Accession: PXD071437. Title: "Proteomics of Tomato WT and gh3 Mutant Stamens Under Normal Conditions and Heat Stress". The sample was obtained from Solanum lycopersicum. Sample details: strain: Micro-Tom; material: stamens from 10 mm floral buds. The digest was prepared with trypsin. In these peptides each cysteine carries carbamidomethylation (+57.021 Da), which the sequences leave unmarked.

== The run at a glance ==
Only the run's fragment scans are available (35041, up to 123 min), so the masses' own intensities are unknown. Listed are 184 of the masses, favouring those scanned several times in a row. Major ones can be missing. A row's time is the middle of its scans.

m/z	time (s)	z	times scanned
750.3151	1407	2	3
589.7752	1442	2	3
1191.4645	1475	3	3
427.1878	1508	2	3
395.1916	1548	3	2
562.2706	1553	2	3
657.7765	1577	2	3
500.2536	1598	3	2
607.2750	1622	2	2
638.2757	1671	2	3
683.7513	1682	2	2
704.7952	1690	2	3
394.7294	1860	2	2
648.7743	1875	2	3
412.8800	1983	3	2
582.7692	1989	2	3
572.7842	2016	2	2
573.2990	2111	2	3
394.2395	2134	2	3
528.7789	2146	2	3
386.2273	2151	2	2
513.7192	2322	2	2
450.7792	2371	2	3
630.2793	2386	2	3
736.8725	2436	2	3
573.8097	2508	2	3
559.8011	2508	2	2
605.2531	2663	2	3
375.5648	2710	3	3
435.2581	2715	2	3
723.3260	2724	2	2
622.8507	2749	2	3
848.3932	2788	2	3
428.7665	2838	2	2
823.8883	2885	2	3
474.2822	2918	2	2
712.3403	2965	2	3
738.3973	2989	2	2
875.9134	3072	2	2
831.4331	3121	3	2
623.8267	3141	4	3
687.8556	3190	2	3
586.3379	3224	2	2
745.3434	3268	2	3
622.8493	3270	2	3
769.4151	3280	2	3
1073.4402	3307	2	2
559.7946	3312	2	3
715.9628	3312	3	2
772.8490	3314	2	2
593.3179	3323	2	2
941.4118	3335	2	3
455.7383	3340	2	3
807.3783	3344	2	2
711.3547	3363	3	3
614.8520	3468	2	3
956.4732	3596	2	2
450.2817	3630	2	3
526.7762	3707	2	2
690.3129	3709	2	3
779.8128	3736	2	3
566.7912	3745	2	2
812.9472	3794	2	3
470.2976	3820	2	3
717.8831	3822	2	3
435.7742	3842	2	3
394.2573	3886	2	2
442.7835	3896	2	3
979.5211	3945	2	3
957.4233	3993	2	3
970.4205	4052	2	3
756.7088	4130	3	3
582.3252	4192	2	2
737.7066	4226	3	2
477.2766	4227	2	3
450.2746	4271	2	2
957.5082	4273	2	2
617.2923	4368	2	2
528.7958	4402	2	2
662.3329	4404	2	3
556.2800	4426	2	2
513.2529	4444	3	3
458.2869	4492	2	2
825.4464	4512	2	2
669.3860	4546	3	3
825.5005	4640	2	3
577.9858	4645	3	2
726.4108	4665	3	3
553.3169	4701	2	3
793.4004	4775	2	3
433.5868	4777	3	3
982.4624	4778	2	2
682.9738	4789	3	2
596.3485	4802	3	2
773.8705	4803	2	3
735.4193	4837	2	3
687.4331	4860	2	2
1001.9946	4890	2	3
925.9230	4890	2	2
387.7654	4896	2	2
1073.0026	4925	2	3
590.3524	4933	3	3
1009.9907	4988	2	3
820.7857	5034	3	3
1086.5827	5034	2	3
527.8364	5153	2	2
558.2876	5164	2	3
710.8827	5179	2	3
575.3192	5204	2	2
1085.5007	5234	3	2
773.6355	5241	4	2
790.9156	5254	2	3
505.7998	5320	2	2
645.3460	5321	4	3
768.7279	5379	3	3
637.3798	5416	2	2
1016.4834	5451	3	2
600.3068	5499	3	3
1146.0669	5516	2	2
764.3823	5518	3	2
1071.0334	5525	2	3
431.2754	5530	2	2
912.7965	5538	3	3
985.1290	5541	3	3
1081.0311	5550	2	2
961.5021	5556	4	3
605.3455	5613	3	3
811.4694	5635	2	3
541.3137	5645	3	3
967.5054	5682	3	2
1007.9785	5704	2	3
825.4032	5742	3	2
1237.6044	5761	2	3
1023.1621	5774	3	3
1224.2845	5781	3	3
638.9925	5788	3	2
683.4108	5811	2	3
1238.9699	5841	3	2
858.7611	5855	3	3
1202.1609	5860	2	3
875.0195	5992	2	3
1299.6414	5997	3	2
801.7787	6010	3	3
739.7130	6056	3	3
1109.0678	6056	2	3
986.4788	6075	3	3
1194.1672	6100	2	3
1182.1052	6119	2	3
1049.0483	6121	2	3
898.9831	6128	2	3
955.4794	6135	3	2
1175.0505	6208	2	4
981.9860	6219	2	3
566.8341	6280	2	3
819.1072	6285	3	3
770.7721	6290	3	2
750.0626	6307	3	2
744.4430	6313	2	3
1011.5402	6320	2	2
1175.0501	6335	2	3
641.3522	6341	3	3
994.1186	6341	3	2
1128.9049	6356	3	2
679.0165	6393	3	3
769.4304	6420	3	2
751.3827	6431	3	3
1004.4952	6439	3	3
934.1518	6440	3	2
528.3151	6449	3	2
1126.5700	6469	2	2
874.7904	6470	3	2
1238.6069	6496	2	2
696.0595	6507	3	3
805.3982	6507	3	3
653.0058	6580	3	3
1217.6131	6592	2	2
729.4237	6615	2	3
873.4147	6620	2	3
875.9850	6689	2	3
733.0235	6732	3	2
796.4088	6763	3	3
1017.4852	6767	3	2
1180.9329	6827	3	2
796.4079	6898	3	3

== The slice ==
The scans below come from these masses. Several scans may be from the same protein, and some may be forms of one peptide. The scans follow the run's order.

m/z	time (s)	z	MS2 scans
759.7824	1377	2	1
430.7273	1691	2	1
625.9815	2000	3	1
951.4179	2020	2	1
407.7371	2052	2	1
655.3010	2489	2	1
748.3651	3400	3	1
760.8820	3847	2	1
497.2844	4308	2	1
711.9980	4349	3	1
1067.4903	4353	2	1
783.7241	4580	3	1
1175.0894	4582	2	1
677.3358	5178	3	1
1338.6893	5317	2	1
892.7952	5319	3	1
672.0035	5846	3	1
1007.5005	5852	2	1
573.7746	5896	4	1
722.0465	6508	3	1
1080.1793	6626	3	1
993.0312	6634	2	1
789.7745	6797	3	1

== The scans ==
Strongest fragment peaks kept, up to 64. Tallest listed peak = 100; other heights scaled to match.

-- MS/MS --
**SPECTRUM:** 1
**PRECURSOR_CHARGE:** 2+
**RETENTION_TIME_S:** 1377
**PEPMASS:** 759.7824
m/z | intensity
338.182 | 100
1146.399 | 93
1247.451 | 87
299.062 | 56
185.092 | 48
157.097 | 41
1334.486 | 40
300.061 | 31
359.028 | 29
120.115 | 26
What each peak is:
mz,ion
338.182,y2 +YR
1146.399,y9
1247.451,y10 +T
1334.486,y11 +S
185.092,b2 +SP
157.097,a2
Interpretation: SPSTGCSDNCDYR
Confidence: 90%
Close rivals: none close
Protein: beta-galactosidase (A0A3Q7FR86)

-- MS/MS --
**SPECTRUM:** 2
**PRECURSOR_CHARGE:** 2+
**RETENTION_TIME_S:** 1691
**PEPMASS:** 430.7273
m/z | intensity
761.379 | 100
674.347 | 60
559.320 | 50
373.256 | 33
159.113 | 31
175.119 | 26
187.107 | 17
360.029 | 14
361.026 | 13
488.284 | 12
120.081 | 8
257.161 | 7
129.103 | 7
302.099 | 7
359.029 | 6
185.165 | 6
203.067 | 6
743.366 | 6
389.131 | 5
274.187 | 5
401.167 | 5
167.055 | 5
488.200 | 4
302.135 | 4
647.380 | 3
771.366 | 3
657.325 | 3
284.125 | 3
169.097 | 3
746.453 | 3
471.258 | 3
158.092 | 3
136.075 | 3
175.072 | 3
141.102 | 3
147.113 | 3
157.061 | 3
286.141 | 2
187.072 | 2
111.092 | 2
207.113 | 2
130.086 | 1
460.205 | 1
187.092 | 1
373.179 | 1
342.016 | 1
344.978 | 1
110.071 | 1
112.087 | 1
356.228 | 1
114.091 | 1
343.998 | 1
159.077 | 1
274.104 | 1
What each peak is:
mz,ion
175.119,y1 +R
274.187,y2 +V
373.256,y3 +V
488.284,y4 +D
559.320,y5 +A
674.347,y6 +D
761.379,y7 +S
187.107,b2 +VS
302.135,b3 +D
488.200,b5 +AD
158.092,y1-NH3
257.161,y2-NH3
356.228,y3-NH3
471.258,y4-NH3
657.325,y6-NH3
743.366,y7-H2O
169.097,b2-H2O
284.125,b3-H2O
159.113,a2
460.205,a5
159.077,int(DA-CO)
175.072,int(SD-CO)
187.072,int(DA)
203.067,int(SD)
274.104,int(SDA)
286.141,int(ADV)
302.099,int(DAD)
389.131,int(SDAD)
401.167,int(DADV)
112.087,R-NH3 immonium
Interpretation: VSDADVVR
Confidence: 99%
Close rivals: none close
Protein: mitochondrial processing peptidase (A0A3Q7GGP4)

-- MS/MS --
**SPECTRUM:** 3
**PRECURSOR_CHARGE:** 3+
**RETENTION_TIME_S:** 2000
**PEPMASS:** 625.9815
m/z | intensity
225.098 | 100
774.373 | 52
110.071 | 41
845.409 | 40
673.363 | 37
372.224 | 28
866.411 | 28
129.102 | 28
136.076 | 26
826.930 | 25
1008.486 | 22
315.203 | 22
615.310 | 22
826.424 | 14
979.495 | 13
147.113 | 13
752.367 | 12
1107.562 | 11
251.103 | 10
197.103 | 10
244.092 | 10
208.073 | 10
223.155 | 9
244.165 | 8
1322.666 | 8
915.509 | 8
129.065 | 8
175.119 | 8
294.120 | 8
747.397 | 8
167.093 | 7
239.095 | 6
What each peak is:
mz,ion
147.113,y1 +K
244.165,y2 +P
372.224,y4 +AG
615.310,y6 +QD
752.367,y7 +H
866.411,y8 +N
979.495,y9 +L
1107.562,y10 +Q
826.424,y16++
225.098,b2 +SH
129.102,y1-H2O
294.120,b3-H2O
197.103,a2
129.065,int(AG)
244.092,int(QD)
110.071,H immonium
826.930,y16++ M+1
Interpretation: SHSAATTLQLNHQDAGPK
Confidence: 99%
Close rivals: none close
Protein: Vacuolar ATPase assembly protein VMA22 (LOC101253850, A0A3Q7FAD8)

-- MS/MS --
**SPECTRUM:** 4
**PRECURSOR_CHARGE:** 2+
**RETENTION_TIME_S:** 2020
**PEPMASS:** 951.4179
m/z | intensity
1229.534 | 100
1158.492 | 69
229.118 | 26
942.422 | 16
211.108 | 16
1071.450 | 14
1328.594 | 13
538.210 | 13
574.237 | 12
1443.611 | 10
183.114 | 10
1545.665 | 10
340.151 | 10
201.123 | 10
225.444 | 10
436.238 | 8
What each peak is:
mz,ion
436.238,y4
942.422,y9
1071.450,y10 +E
1158.492,y11 +S
1229.534,y12 +A
1328.594,y13 +V
1443.611,y14 +D
229.118,b2 +EV
574.237,b5 +ETD
211.108,b2-H2O
340.151,b3-H2O
201.123,a2
Interpretation: EVETDVASECTSASSTTK
Confidence: 90%
Close rivals: none close
Protein: Mini zinc finger protein (ima, A0ZXL1)

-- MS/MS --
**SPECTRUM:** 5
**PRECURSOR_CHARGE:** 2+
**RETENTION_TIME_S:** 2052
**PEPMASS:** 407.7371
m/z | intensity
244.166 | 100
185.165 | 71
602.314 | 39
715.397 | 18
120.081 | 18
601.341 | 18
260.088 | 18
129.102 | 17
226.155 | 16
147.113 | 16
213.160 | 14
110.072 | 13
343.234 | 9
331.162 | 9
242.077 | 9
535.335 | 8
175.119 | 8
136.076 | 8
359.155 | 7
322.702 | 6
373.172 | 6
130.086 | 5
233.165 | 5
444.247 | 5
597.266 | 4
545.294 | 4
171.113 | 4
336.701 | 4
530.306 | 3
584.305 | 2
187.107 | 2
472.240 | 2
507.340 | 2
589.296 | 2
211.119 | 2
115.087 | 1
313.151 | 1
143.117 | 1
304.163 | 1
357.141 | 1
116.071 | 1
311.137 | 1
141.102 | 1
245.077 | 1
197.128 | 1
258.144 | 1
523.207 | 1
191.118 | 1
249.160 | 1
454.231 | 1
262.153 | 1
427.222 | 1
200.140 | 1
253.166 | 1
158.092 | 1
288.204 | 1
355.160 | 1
What each peak is:
mz,ion
147.113,y1 +K
244.166,y2 +P
343.234,y3 +V
545.294,y5 +SD
602.314,y6 +G
715.397,y7 +L
213.160,b2 +VL
472.240,b5 +GSD
129.102,y1-H2O
130.086,y1-NH3
226.155,y2-H2O
584.305,y6-H2O
454.231,b5-H2O
185.165,a2
444.247,a5
143.117,int(LG-CO)
171.113,int(LG)
197.128,int(VP)
242.077,int(GSD-H2O)
258.144,int(LGS)
260.088,int(GSD)
359.155,int(GSDV)
373.172,int(LGSD)
Interpretation: VLGSDVPK
Confidence: 99%
Close rivals: none close
Protein: mitochondrial processing peptidase (A0A3Q7GGP4)

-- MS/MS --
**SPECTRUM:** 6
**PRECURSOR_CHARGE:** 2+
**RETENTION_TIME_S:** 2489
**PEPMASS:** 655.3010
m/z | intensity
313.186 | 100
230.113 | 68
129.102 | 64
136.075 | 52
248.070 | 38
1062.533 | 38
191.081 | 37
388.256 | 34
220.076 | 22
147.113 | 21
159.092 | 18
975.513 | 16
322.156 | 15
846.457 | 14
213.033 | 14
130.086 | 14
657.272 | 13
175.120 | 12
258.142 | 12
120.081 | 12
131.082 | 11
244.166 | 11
What each peak is:
mz,ion
147.113,y1 +K
388.256,y3 +LQ
846.457,y7
1062.533,y9 +SE
248.070,b2 +SC
129.102,y1-H2O
130.086,y1-NH3
258.142,y2-NH3
220.076,a2
Interpretation: SCSEEDTLLQK
Confidence: 99%
Close rivals: none close
Protein: Vacuolar ATPase assembly protein VMA22 (LOC101253850, A0A3Q7FAD8)

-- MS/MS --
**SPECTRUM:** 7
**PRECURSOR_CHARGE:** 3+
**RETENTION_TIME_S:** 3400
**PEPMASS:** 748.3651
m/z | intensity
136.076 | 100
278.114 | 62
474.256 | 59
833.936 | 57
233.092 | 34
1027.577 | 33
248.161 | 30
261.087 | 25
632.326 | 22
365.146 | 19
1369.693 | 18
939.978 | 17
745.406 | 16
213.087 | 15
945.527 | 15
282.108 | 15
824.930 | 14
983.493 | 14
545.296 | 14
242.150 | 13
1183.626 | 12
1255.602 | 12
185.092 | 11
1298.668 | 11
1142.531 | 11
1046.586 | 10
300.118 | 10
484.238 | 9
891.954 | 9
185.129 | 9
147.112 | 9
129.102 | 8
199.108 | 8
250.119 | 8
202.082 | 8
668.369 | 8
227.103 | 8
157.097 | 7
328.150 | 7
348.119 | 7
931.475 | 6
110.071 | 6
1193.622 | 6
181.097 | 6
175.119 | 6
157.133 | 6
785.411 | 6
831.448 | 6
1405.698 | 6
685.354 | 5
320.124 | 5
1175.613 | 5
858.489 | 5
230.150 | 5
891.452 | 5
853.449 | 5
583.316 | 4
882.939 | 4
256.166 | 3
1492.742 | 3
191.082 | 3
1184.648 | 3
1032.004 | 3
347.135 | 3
What each peak is:
mz,ion
147.112,y1 +K
248.161,y2 +T
474.256,y4 +PE
545.296,y5 +A
632.326,y6 +S
745.406,y7 +L
858.489,y8 +I
945.527,y9 +S
1183.626,y11 +HT
1298.668,y12 +D
1369.693,y13 +A
685.354,y13++
785.411,y15++ +TV
833.936,y16++ +P
891.452,y17++ +D
939.978,y18++ +P
983.493,y19++ +S
278.114,b2 +YN
365.146,b3 +S
129.102,y1-H2O
230.150,y2-H2O
583.316,y11-H2O++
824.930,y16-H2O++
882.939,y17-NH3++
1032.004,y20-NH3++
261.087,b2-NH3
347.135,b3-H2O
348.119,b3-NH3
250.119,a2
157.097,int(SP-CO)
181.097,int(PT-H2O)
185.092,int(SP)
199.108,int(PT)
202.082,int(NS)
213.087,int(PD)
227.103,int(PE)
282.108,int(SPD-H2O)
300.118,int(SPD)
328.150,int(PET)
484.238,int(PTVAD)
110.071,H immonium
136.076,Y immonium
891.954,y17++ M+1
Interpretation: YNSPDPTVADHTSILSAPETK
Confidence: 99%
Close rivals: none close
Protein: mitochondrial processing peptidase (A0A3Q7GGP4)

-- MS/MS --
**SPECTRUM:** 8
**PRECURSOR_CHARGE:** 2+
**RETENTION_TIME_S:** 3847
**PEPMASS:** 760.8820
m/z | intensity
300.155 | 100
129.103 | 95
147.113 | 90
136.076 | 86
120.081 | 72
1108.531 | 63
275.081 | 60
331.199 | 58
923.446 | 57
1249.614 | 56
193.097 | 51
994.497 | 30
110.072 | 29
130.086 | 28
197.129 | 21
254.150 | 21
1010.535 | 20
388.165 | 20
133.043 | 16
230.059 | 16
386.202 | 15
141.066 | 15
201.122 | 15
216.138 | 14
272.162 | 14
What each peak is:
mz,ion
147.113,y1 +K
923.446,y7
994.497,y8 +A
1108.531,y9 +N
300.155,b3 +ADL
129.103,y1-H2O
130.086,y1-NH3
386.202,y3-H2O
272.162,a3
136.076,Y immonium
Interpretation: ADLLNAYEQVQEK
Confidence: 90%
Close rivals: none close
Protein: Vacuolar ATPase assembly protein VMA22 (LOC101253850, A0A3Q7FAD8)

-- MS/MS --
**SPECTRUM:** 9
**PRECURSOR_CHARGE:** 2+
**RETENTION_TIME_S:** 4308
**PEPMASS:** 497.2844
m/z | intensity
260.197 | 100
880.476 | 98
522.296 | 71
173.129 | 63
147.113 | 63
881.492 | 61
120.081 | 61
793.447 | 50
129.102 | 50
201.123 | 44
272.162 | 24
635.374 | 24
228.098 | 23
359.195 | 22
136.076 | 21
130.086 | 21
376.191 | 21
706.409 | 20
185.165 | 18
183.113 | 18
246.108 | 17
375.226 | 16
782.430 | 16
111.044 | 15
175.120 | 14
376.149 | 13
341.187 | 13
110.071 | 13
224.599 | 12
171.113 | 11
What each peak is:
mz,ion
147.113,y1 +K
260.197,y2 +L
375.226,y3 +D
522.296,y4 +F
635.374,y5 +L
706.409,y6 +A
793.447,y7 +S
880.476,y8 +S
201.123,b2 +IS
359.195,b4 +SA
129.102,y1-H2O
130.086,y1-NH3
183.113,b2-H2O
341.187,b4-H2O
173.129,a2
228.098,int(SSA-H2O)
246.108,int(SSA)
272.162,int(SAL)
120.081,F immonium
Interpretation: ISSALFDLK
Confidence: 99%
Close rivals: none close
Protein: Vacuolar ATPase assembly protein VMA22 (LOC101253850, A0A3Q7FAD8)

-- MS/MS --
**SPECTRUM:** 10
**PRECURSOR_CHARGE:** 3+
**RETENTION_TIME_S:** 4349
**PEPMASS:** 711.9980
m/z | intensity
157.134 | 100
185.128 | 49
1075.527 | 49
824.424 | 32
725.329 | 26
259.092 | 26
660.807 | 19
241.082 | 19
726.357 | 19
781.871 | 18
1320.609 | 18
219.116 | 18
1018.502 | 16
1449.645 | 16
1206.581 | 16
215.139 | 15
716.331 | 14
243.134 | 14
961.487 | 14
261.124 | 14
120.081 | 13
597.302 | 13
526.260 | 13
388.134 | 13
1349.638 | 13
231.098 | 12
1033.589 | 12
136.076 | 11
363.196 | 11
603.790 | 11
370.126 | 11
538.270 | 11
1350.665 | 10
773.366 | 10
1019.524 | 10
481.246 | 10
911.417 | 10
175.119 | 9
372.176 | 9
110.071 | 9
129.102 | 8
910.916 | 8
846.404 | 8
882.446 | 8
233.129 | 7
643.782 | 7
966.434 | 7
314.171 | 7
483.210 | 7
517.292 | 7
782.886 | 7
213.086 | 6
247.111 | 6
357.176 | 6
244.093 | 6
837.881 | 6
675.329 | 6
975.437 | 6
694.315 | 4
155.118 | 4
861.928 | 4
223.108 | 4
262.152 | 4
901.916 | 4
What each peak is:
mz,ion
175.119,y1 +R
262.152,y2 +S
363.196,y3 +T
526.260,y4 +Y
597.302,y5 +A
824.424,y7 +LN
961.487,y8 +H
481.246,y8++
1018.502,y9 +G
1075.527,y10 +G
538.270,y10++
1206.581,y11 +M
603.790,y11++
1320.609,y12 +N
660.807,y12++
1449.645,y13 +E
725.329,y13++
781.871,y14++ +I
846.404,y15++ +E
910.916,y16++ +E
975.437,y17++ +E
185.128,b2 +AL
314.171,b3 +E
694.315,y6-NH3
716.331,y13-H2O++
773.366,y14-NH3++
837.881,y15-NH3++
901.916,y16-H2O++
966.434,y17-H2O++
157.134,a2
215.139,int(LE-CO)
231.098,int(EE-CO)
241.082,int(EE-H2O)
243.134,int(LE)
244.093,int(EN)
259.092,int(EE)
357.176,int(IEN)
370.126,int(EEE-H2O)
372.176,int(LEE)
388.134,int(EEE)
110.071,H immonium
136.076,Y immonium
911.417,y16++ M+1
Interpretation: ALEEEIENMGGHLNAYTSR
Confidence: 99%
Close rivals: none close
Protein: mitochondrial processing peptidase (A0A3Q7GGP4)

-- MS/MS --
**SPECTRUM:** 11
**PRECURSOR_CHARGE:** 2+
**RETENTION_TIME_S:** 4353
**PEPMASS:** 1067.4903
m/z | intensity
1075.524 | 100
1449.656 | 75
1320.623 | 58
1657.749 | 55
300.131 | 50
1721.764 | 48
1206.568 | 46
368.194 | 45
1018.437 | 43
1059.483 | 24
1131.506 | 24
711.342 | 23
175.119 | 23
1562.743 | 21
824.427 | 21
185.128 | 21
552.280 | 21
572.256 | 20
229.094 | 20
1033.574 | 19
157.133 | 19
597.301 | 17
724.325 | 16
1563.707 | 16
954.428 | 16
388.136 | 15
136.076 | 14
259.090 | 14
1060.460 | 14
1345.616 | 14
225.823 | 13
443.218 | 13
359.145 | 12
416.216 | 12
The same neutral mass as scan 10, in a different charge state and at about the same time. Recurring here: that scan's b2, y1, y5, y7, y10, y11, y12 and y13.
What each peak is:
mz,ion
175.119,y1 +R
597.301,y5
711.342,y6 +N
824.427,y7 +L
1075.524,y10 +GGH
1206.568,y11 +M
1320.623,y12 +N
1449.656,y13 +E
1562.743,y14 +I
185.128,b2 +AL
443.218,b4 +EE
572.256,b5 +E
157.133,a2
388.136,int(EEE)
136.076,Y immonium
Interpretation: ALEEEIENMGGHLNAYTSR
Confidence: 90%
Close rivals: none close
Protein: mitochondrial processing peptidase (A0A3Q7GGP4)

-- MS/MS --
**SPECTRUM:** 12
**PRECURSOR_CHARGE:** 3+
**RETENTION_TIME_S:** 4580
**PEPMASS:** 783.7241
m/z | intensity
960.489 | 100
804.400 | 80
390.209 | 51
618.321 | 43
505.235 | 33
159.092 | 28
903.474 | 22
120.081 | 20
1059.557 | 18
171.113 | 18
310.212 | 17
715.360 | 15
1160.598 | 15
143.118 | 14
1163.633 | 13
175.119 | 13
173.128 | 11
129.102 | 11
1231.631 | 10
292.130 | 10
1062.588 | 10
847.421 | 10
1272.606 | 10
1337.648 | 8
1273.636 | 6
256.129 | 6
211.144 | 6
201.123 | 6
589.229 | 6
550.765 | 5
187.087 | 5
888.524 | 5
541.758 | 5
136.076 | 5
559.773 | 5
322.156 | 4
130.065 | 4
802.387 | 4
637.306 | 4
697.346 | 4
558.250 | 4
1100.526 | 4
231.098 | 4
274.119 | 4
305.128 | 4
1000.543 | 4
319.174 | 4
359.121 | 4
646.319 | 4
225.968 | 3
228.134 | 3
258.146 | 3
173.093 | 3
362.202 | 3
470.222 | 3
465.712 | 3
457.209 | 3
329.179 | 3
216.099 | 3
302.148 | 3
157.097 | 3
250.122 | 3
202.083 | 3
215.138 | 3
What each peak is:
mz,ion
175.119,y1 +R
319.174,y3 +GS
390.209,y4 +A
505.235,y5 +D
618.321,y6 +I
804.400,y7 +W
903.474,y8 +V
960.489,y9 +G
1059.557,y10 +V
1160.598,y11 +T
1231.631,y12 +A
171.113,b2 +VA
715.360,b7
802.387,b8 +S
302.148,y3-NH3
470.222,b5-H2O
697.346,b7-H2O
1100.526,b11-H2O
1272.606,b13-H2O
143.118,a2
129.102,int(VG-CO)
157.097,int(VG)
173.093,int(AT)
173.128,int(LS-CO)
201.123,int(LS)
202.083,int(SN)
216.099,int(SQ)
228.134,int(NL)
231.098,int(TE)
258.146,int(TVG)
329.179,int(ATVG)
159.092,W immonium
Interpretation: VATESNLSSQTATVGVWIDAGSR
Confidence: 99%
Close rivals: none close
Protein: mitochondrial processing peptidase (A0A3Q7GGP4)

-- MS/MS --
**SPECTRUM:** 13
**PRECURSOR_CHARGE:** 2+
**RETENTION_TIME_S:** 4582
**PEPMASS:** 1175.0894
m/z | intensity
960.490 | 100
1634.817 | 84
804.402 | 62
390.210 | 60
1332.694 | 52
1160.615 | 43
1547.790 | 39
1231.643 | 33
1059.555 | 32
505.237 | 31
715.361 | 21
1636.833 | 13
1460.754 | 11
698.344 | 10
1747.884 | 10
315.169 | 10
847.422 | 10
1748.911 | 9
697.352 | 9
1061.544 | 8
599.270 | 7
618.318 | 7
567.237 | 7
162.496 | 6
The same neutral mass as scan 12, in a different charge state and at about the same time. The peaks in common include scan 12's y4, y5, y6, y7, y9, y10, y11 and y12.
What each peak is:
mz,ion
390.210,y4
505.237,y5 +D
618.318,y6 +I
804.402,y7 +W
960.490,y9 +GV
1059.555,y10 +V
1160.615,y11 +T
1231.643,y12 +A
1332.694,y13 +T
1460.754,y14 +Q
1547.790,y15 +S
1634.817,y16 +S
1747.884,y17 +L
715.361,b7
697.352,b7-H2O
698.344,b7-NH3
315.169,int(SNL)
Interpretation: VATESNLSSQTATVGVWIDAGSR
Confidence: 99%
Close rivals: none close
Protein: mitochondrial processing peptidase (A0A3Q7GGP4)

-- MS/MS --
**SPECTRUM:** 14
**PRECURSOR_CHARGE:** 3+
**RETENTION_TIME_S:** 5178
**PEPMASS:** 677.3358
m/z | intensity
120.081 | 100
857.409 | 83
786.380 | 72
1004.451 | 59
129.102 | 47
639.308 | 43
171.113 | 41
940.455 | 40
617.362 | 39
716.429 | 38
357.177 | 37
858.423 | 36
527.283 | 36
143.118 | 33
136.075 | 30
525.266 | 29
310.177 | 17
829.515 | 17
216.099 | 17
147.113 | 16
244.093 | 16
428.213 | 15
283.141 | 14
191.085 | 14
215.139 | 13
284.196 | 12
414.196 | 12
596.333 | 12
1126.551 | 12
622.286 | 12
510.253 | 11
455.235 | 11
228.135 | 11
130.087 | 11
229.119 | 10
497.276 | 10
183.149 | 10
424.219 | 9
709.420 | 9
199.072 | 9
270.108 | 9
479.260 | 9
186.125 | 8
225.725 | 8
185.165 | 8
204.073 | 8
What each peak is:
mz,ion
147.113,y1 +K
310.177,y2 +Y
424.219,y3 +N
525.266,y4 +T
639.308,y5 +N
786.380,y6 +F
857.409,y7 +A
1004.451,y8 +M(ox)
171.113,b2 +VA
284.196,b3 +I
527.283,b5 +NE
129.102,y1-H2O
130.087,y1-NH3
622.286,y5-NH3
940.455,y8-CH4SO
1126.551,y10-CH4SO
510.253,b5-NH3
143.118,a2
216.099,int(NT)
228.135,int(IN)
244.093,int(NE)
357.177,int(INE)
428.213,int(AINE)
120.081,F immonium
136.075,Y immonium
Interpretation: VAINELAESVM(ox)AFNTNYK
Confidence: 99%
Close rivals: none close
Protein: mitochondrial processing peptidase (A0A3Q7GGP4)

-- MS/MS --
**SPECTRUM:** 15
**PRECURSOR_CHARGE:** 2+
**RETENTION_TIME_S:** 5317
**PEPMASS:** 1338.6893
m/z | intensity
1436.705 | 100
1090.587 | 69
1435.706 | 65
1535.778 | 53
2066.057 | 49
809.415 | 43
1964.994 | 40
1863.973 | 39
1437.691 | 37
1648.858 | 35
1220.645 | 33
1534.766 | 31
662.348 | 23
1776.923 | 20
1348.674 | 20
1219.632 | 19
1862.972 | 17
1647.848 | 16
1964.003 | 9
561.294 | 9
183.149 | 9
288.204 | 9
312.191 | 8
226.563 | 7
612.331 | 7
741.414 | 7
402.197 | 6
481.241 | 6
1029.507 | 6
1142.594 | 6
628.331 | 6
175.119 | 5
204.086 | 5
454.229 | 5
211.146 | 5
What each peak is:
mz,ion
175.119,y1 +R
288.204,y2 +I
561.294,y5 +GSE
662.348,y6 +T
809.415,y7 +F
1090.587,y10 +PAI
1219.632,y11 +E
1348.674,y12 +E
1435.706,y13 +S
1534.766,y14 +V
1647.848,y15 +L
1862.972,y17 +SQ
1964.003,y18 +T
402.197,b4
612.331,b6 +PI
1029.507,b10
1142.594,b11 +L
481.241,b5-H2O
183.149,int(PI-CO)
211.146,int(PI)
312.191,int(PIT)
628.331,int(PITTSQ)
1436.705,y13 M+1
1535.778,y14 M+1
Interpretation: LSSNPITTSQLVSEEPAIFTGSEIR
Confidence: 99%
Close rivals: none close
Protein: mitochondrial processing peptidase (A0A3Q7GGP4)

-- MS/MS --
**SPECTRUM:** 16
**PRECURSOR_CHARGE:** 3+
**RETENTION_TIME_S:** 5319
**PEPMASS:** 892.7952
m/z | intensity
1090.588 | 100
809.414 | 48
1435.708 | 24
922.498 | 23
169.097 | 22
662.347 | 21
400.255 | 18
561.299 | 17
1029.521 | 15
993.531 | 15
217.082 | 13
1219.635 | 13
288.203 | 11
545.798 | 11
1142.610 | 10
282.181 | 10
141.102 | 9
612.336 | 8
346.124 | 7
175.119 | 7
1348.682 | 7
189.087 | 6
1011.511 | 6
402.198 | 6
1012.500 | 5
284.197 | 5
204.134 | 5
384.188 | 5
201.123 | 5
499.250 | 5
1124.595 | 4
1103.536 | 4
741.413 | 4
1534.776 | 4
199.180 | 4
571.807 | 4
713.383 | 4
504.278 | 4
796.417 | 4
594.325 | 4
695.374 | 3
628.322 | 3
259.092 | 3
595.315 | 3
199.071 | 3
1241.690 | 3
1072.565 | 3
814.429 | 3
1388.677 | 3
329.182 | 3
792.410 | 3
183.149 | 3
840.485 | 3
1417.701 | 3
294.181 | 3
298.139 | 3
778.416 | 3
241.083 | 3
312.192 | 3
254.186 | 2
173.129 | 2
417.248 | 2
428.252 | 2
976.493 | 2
Same neutral mass as scan 15, at another charge and at about the same time. The peaks in common include scan 15's y5, y6, y7, y10, y11, y12, y13 and y14.
What each peak is:
mz,ion
175.119,y1 +R
288.203,y2 +I
417.248,y3 +E
504.278,y4 +S
561.299,y5 +G
662.347,y6 +T
809.414,y7 +F
922.498,y8 +I
993.531,y9 +A
1090.588,y10 +P
545.798,y10++
1219.635,y11 +E
1348.682,y12 +E
1435.708,y13 +S
1534.776,y14 +V
201.123,b2 +LS
402.198,b4 +SN
499.250,b5 +P
612.336,b6 +I
713.383,b7 +T
814.429,b8 +T
1029.521,b10 +SQ
1142.610,b11 +L
1417.701,y13-H2O
384.188,b4-H2O
594.325,b6-H2O
695.374,b7-H2O
796.417,b8-H2O
1011.511,b10-H2O
1012.500,b10-NH3
1124.595,b11-H2O
173.129,a2
141.102,int(PA-CO)
169.097,int(PA)
189.087,int(TS)
199.071,int(SE-H2O)
217.082,int(SE)
241.083,int(EE-H2O)
259.092,int(EE)
282.181,int(PAI)
294.181,int(PIT-H2O)
298.139,int(EPA)
312.192,int(PIT)
329.182,int(SQL)
346.124,int(SEE)
428.252,int(SQLV)
Interpretation: LSSNPITTSQLVSEEPAIFTGSEIR
Confidence: 99%
Close rivals: none close
Protein: mitochondrial processing peptidase (A0A3Q7GGP4)

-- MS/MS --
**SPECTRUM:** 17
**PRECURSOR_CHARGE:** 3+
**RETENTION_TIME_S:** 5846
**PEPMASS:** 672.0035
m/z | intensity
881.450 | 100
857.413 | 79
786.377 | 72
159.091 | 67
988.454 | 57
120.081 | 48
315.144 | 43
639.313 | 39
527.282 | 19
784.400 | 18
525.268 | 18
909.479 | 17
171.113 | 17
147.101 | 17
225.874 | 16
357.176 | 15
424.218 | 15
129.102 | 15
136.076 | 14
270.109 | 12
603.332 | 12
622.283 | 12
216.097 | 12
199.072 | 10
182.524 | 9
Against scan 14, the neutral mass is about 16.00 Da lighter. Shared peaks include that scan's b2, b5, y3, y4, y5, y6 and y7. Moved by the same mass: scan 14's y8 to 988.454.
What each peak is:
mz,ion
424.218,y3 +NYK
525.268,y4 +T
639.313,y5 +N
786.377,y6 +F
857.413,y7 +A
988.454,y8 +M
171.113,b2 +VA
527.282,b5 +INE
129.102,y1-H2O
622.283,y5-NH3
216.097,int(NT)
357.176,int(INE)
120.081,F immonium
136.076,Y immonium
Interpretation: VAINELAESVMAFNTNYK
Confidence: 90%
Close rivals: none close
Protein: mitochondrial processing peptidase (A0A3Q7GGP4)

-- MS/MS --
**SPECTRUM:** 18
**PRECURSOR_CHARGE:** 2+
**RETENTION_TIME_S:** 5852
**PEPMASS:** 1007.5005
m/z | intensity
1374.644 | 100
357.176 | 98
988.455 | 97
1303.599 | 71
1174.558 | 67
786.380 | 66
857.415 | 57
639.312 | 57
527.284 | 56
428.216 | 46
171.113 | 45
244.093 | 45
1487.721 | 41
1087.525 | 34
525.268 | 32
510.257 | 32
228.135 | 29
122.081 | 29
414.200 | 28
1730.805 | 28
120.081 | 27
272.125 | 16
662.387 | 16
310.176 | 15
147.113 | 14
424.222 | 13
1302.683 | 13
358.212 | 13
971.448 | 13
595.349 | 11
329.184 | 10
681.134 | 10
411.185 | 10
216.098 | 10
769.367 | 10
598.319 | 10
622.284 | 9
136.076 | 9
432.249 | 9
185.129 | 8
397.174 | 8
Same neutral mass as scan 17, in a different charge state and at about the same time. Recurring here: that scan's b2, b5, y3, y4, y5, y6, y7 and y8.
What each peak is:
mz,ion
147.113,y1 +K
310.176,y2 +Y
424.222,y3 +N
525.268,y4 +T
639.312,y5 +N
786.380,y6 +F
857.415,y7 +A
988.455,y8 +M
1087.525,y9 +V
1174.558,y10 +S
1303.599,y11 +E
1374.644,y12 +A
1487.721,y13 +L
1730.805,y15 +NE
171.113,b2 +VA
527.284,b5 +INE
622.284,y5-NH3
510.257,b5-NH3
185.129,int(AI)
216.098,int(NT)
228.135,int(IN)
244.093,int(NE)
357.176,int(INE)
428.216,int(AINE)
120.081,F immonium
136.076,Y immonium
Interpretation: VAINELAESVMAFNTNYK
Confidence: 99%
Close rivals: none close
Protein: mitochondrial processing peptidase (A0A3Q7GGP4)

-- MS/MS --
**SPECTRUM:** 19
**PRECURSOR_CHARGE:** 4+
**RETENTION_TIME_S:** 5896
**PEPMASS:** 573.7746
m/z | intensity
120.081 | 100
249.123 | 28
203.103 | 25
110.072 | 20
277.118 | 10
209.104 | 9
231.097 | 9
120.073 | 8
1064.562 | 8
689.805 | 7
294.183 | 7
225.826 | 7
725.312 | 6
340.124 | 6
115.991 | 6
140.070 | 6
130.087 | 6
What each peak is:
mz,ion
294.183,y2 +FK
1064.562,y8
277.118,b2 +FE
130.087,y1-NH3
249.123,a2
203.103,int(ET-CO)
209.104,int(AH)
231.097,int(ET)
110.072,H immonium
120.081,F immonium
Interpretation: FETEENNGVAHFLEHMIFK
Confidence: 60%
Close rivals: none close
Protein: mitochondrial processing peptidase (A0A3Q7GGP4), if the peptide is right

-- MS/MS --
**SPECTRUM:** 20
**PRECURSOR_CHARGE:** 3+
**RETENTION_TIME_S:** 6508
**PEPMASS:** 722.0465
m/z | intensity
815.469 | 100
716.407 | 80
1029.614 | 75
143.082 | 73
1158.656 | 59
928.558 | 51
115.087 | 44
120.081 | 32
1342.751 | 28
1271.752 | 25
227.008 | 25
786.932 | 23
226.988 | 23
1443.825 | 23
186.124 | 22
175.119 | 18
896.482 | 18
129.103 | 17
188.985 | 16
What each peak is:
mz,ion
175.119,y1 +R
716.407,y6
815.469,y7 +V
928.558,y8 +L
1029.614,y9 +T
1158.656,y10 +E
1271.752,y11 +L
1342.751,y12 +A
1443.825,y13 +T
786.932,y14++ +E
143.082,b2 +AA
115.087,a2
120.081,F immonium
Interpretation: AAQSSFETALETLVEVANKR
Confidence: 99%
Close rivals: none close
Protein: Vacuolar ATPase assembly protein VMA22 (LOC101253850, A0A3Q7FAD8)

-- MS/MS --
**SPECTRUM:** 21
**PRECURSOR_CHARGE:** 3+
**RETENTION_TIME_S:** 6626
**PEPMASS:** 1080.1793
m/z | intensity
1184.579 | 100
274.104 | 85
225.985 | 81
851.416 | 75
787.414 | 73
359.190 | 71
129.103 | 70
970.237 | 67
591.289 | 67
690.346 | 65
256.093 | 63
What each peak is:
mz,ion
851.416,y7
1184.579,y10 +AYV
274.104,b3 +DTG
690.346,b7
129.103,y1-H2O
787.414,y7-CH4SO
256.093,b3-H2O
Interpretation: DTGLFGVYAEAKPDCLSDLAYVIM(ox)NGICK selected as M+2
Confidence: 60%
Close rivals: none close
Protein: mitochondrial processing peptidase (A0A3Q7GGP4), if the peptide is right

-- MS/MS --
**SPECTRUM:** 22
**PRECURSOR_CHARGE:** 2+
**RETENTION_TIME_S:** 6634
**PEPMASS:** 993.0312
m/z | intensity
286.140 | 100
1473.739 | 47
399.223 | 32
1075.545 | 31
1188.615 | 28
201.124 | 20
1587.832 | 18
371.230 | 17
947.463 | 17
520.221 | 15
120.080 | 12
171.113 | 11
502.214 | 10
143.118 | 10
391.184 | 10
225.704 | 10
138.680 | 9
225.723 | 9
What each peak is:
mz,ion
391.184,y3 +EDK
520.221,y4 +E
947.463,y8
1075.545,y9 +Q
1188.615,y10 +L
1473.739,y13 +GDI
171.113,b2 +AV
286.140,b3 +D
399.223,b4 +I
502.214,y4-H2O
143.118,a2
371.230,a4
201.124,int(SL)
Interpretation: AVDILGDILQNSLLEEDK
Confidence: 90%
Close rivals: none close
Protein: mitochondrial processing peptidase (A0A3Q7GGP4)

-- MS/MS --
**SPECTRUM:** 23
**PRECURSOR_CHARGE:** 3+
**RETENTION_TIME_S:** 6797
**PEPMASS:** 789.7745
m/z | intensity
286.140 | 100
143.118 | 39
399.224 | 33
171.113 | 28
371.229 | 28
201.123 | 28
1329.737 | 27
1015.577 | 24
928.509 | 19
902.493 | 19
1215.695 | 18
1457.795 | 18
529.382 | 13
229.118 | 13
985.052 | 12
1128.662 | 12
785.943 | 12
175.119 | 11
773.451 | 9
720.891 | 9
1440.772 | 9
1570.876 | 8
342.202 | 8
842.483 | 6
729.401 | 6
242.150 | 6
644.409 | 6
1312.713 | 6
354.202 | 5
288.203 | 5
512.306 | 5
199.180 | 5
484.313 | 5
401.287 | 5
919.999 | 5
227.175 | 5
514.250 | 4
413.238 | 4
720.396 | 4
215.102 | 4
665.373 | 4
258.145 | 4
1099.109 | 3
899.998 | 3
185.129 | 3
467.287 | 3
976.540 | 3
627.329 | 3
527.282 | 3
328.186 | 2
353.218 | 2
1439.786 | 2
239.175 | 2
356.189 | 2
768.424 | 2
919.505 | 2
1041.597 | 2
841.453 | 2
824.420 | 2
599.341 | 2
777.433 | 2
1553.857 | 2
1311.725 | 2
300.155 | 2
Relative to scan 22, the neutral mass is about 382.25 Da heavier. Shared peaks include that scan's b2, b3 and b4. Moved by the same mass: that scan's y3 to 773.451 (y6 here), y4 to 902.493 (y7 here), y8 to 1329.737 (y11 here), y9 to 1457.795 (y12 here), y10 to 1570.876 (y13 here).
What each peak is:
mz,ion
175.119,y1 +R
288.203,y2 +I
401.287,y3 +I
529.382,y4 +K
644.409,y5 +D
773.451,y6 +E
902.493,y7 +E
1015.577,y8 +L
1128.662,y9 +L
1215.695,y10 +S
1329.737,y11 +N
665.373,y11++
1457.795,y12 +Q
729.401,y12++
1570.876,y13 +L
785.943,y13++
842.483,y14++ +I
899.998,y15++ +D
928.509,y16++ +G
985.052,y17++ +L
1041.597,y18++ +I
1099.109,y19++ +D
171.113,b2 +AV
286.140,b3 +D
399.224,b4 +I
512.306,b5 +L
599.341,y10-H2O++
1311.725,y11-H2O
1312.713,y11-NH3
1439.786,y12-H2O
1440.772,y12-NH3
720.396,y12-H2O++
720.891,y12-NH3++
1553.857,y13-NH3
777.433,y13-NH3++
919.505,y16-H2O++
919.999,y16-NH3++
976.540,y17-NH3++
143.118,a2
258.145,a3
371.229,a4
484.313,a5
199.180,int(IL-CO)
201.123,int(SL)
215.102,int(VD)
227.175,int(IL)
229.118,int(DI)
242.150,int(LQ)
328.186,int(VDI)
342.202,int(DIL)
Interpretation: AVDILGDILQNSLLEEDKIIR
Confidence: 99%
Close rivals: none close
Protein: mitochondrial processing peptidase (A0A3Q7GGP4)

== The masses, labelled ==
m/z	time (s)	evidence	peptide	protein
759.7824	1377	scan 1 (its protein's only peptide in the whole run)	SPSTGCSDNCDYR	beta-galactosidase (A0A3Q7FR86) (rests on one peptide)
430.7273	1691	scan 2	VSDADVVR	mitochondrial processing peptidase (A0A3Q7GGP4)
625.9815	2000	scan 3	SHSAATTLQLNHQDAGPK	Vacuolar ATPase assembly protein VMA22 (A0A3Q7FAD8)
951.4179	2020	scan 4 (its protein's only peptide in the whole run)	EVETDVASECTSASSTTK	ima (rests on one peptide)
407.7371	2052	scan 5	VLGSDVPK	mitochondrial processing peptidase (A0A3Q7GGP4)
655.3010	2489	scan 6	SCSEEDTLLQK	Vacuolar ATPase assembly protein VMA22 (A0A3Q7FAD8)
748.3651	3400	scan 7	YNSPDPTVADHTSILSAPETK	mitochondrial processing peptidase (A0A3Q7GGP4)
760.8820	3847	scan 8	ADLLNAYEQVQEK	Vacuolar ATPase assembly protein VMA22 (A0A3Q7FAD8)
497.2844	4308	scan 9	ISSALFDLK	Vacuolar ATPase assembly protein VMA22 (A0A3Q7FAD8)
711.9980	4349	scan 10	ALEEEIENMGGHLNAYTSR	mitochondrial processing peptidase (A0A3Q7GGP4)
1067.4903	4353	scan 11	ALEEEIENMGGHLNAYTSR	mitochondrial processing peptidase (A0A3Q7GGP4)
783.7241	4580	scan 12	VATESNLSSQTATVGVWIDAGSR	mitochondrial processing peptidase (A0A3Q7GGP4)
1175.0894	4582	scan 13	VATESNLSSQTATVGVWIDAGSR	mitochondrial processing peptidase (A0A3Q7GGP4)
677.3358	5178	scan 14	VAINELAESVM(ox)AFNTNYK	mitochondrial processing peptidase (A0A3Q7GGP4)
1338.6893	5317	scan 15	LSSNPITTSQLVSEEPAIFTGSEIR	mitochondrial processing peptidase (A0A3Q7GGP4)
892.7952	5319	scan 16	LSSNPITTSQLVSEEPAIFTGSEIR	mitochondrial processing peptidase (A0A3Q7GGP4)
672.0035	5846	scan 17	VAINELAESVMAFNTNYK	mitochondrial processing peptidase (A0A3Q7GGP4)
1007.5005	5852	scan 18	VAINELAESVMAFNTNYK	mitochondrial processing peptidase (A0A3Q7GGP4)
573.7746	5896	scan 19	FETEENNGVAHFLEHMIFK (uncertain)	mitochondrial processing peptidase (A0A3Q7GGP4), if the peptide is right
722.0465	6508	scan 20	AAQSSFETALETLVEVANKR	Vacuolar ATPase assembly protein VMA22 (A0A3Q7FAD8)
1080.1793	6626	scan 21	DTGLFGVYAEAKPDCLSDLAYVIM(ox)NGICK selected as M+2 (uncertain)	mitochondrial processing peptidase (A0A3Q7GGP4), if the peptide is right
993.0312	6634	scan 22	AVDILGDILQNSLLEEDK	mitochondrial processing peptidase (A0A3Q7GGP4)
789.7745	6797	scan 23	AVDILGDILQNSLLEEDKIIR	mitochondrial processing peptidase (A0A3Q7GGP4)

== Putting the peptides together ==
- Scans 2, 5, 7, 10, 11, 12, 13, 14, 15, 16, 17, 18, 22 and 23: 9 peptides of mitochondrial processing peptidase (A0A3Q7GGP4). These scans cover residues 101-121, 131-153, 181-199, 208-236, 326-350, 406-423 and 457-464 of its 554 residues. Scans 19 and 21 may belong here too.
- Scans 3, 6, 8, 9 and 20: 5 peptides of Vacuolar ATPase assembly protein VMA22 (LOC101253850, A0A3Q7FAD8). These scans cover residues 57-83, 102-112 and 172-204 of its 210 residues.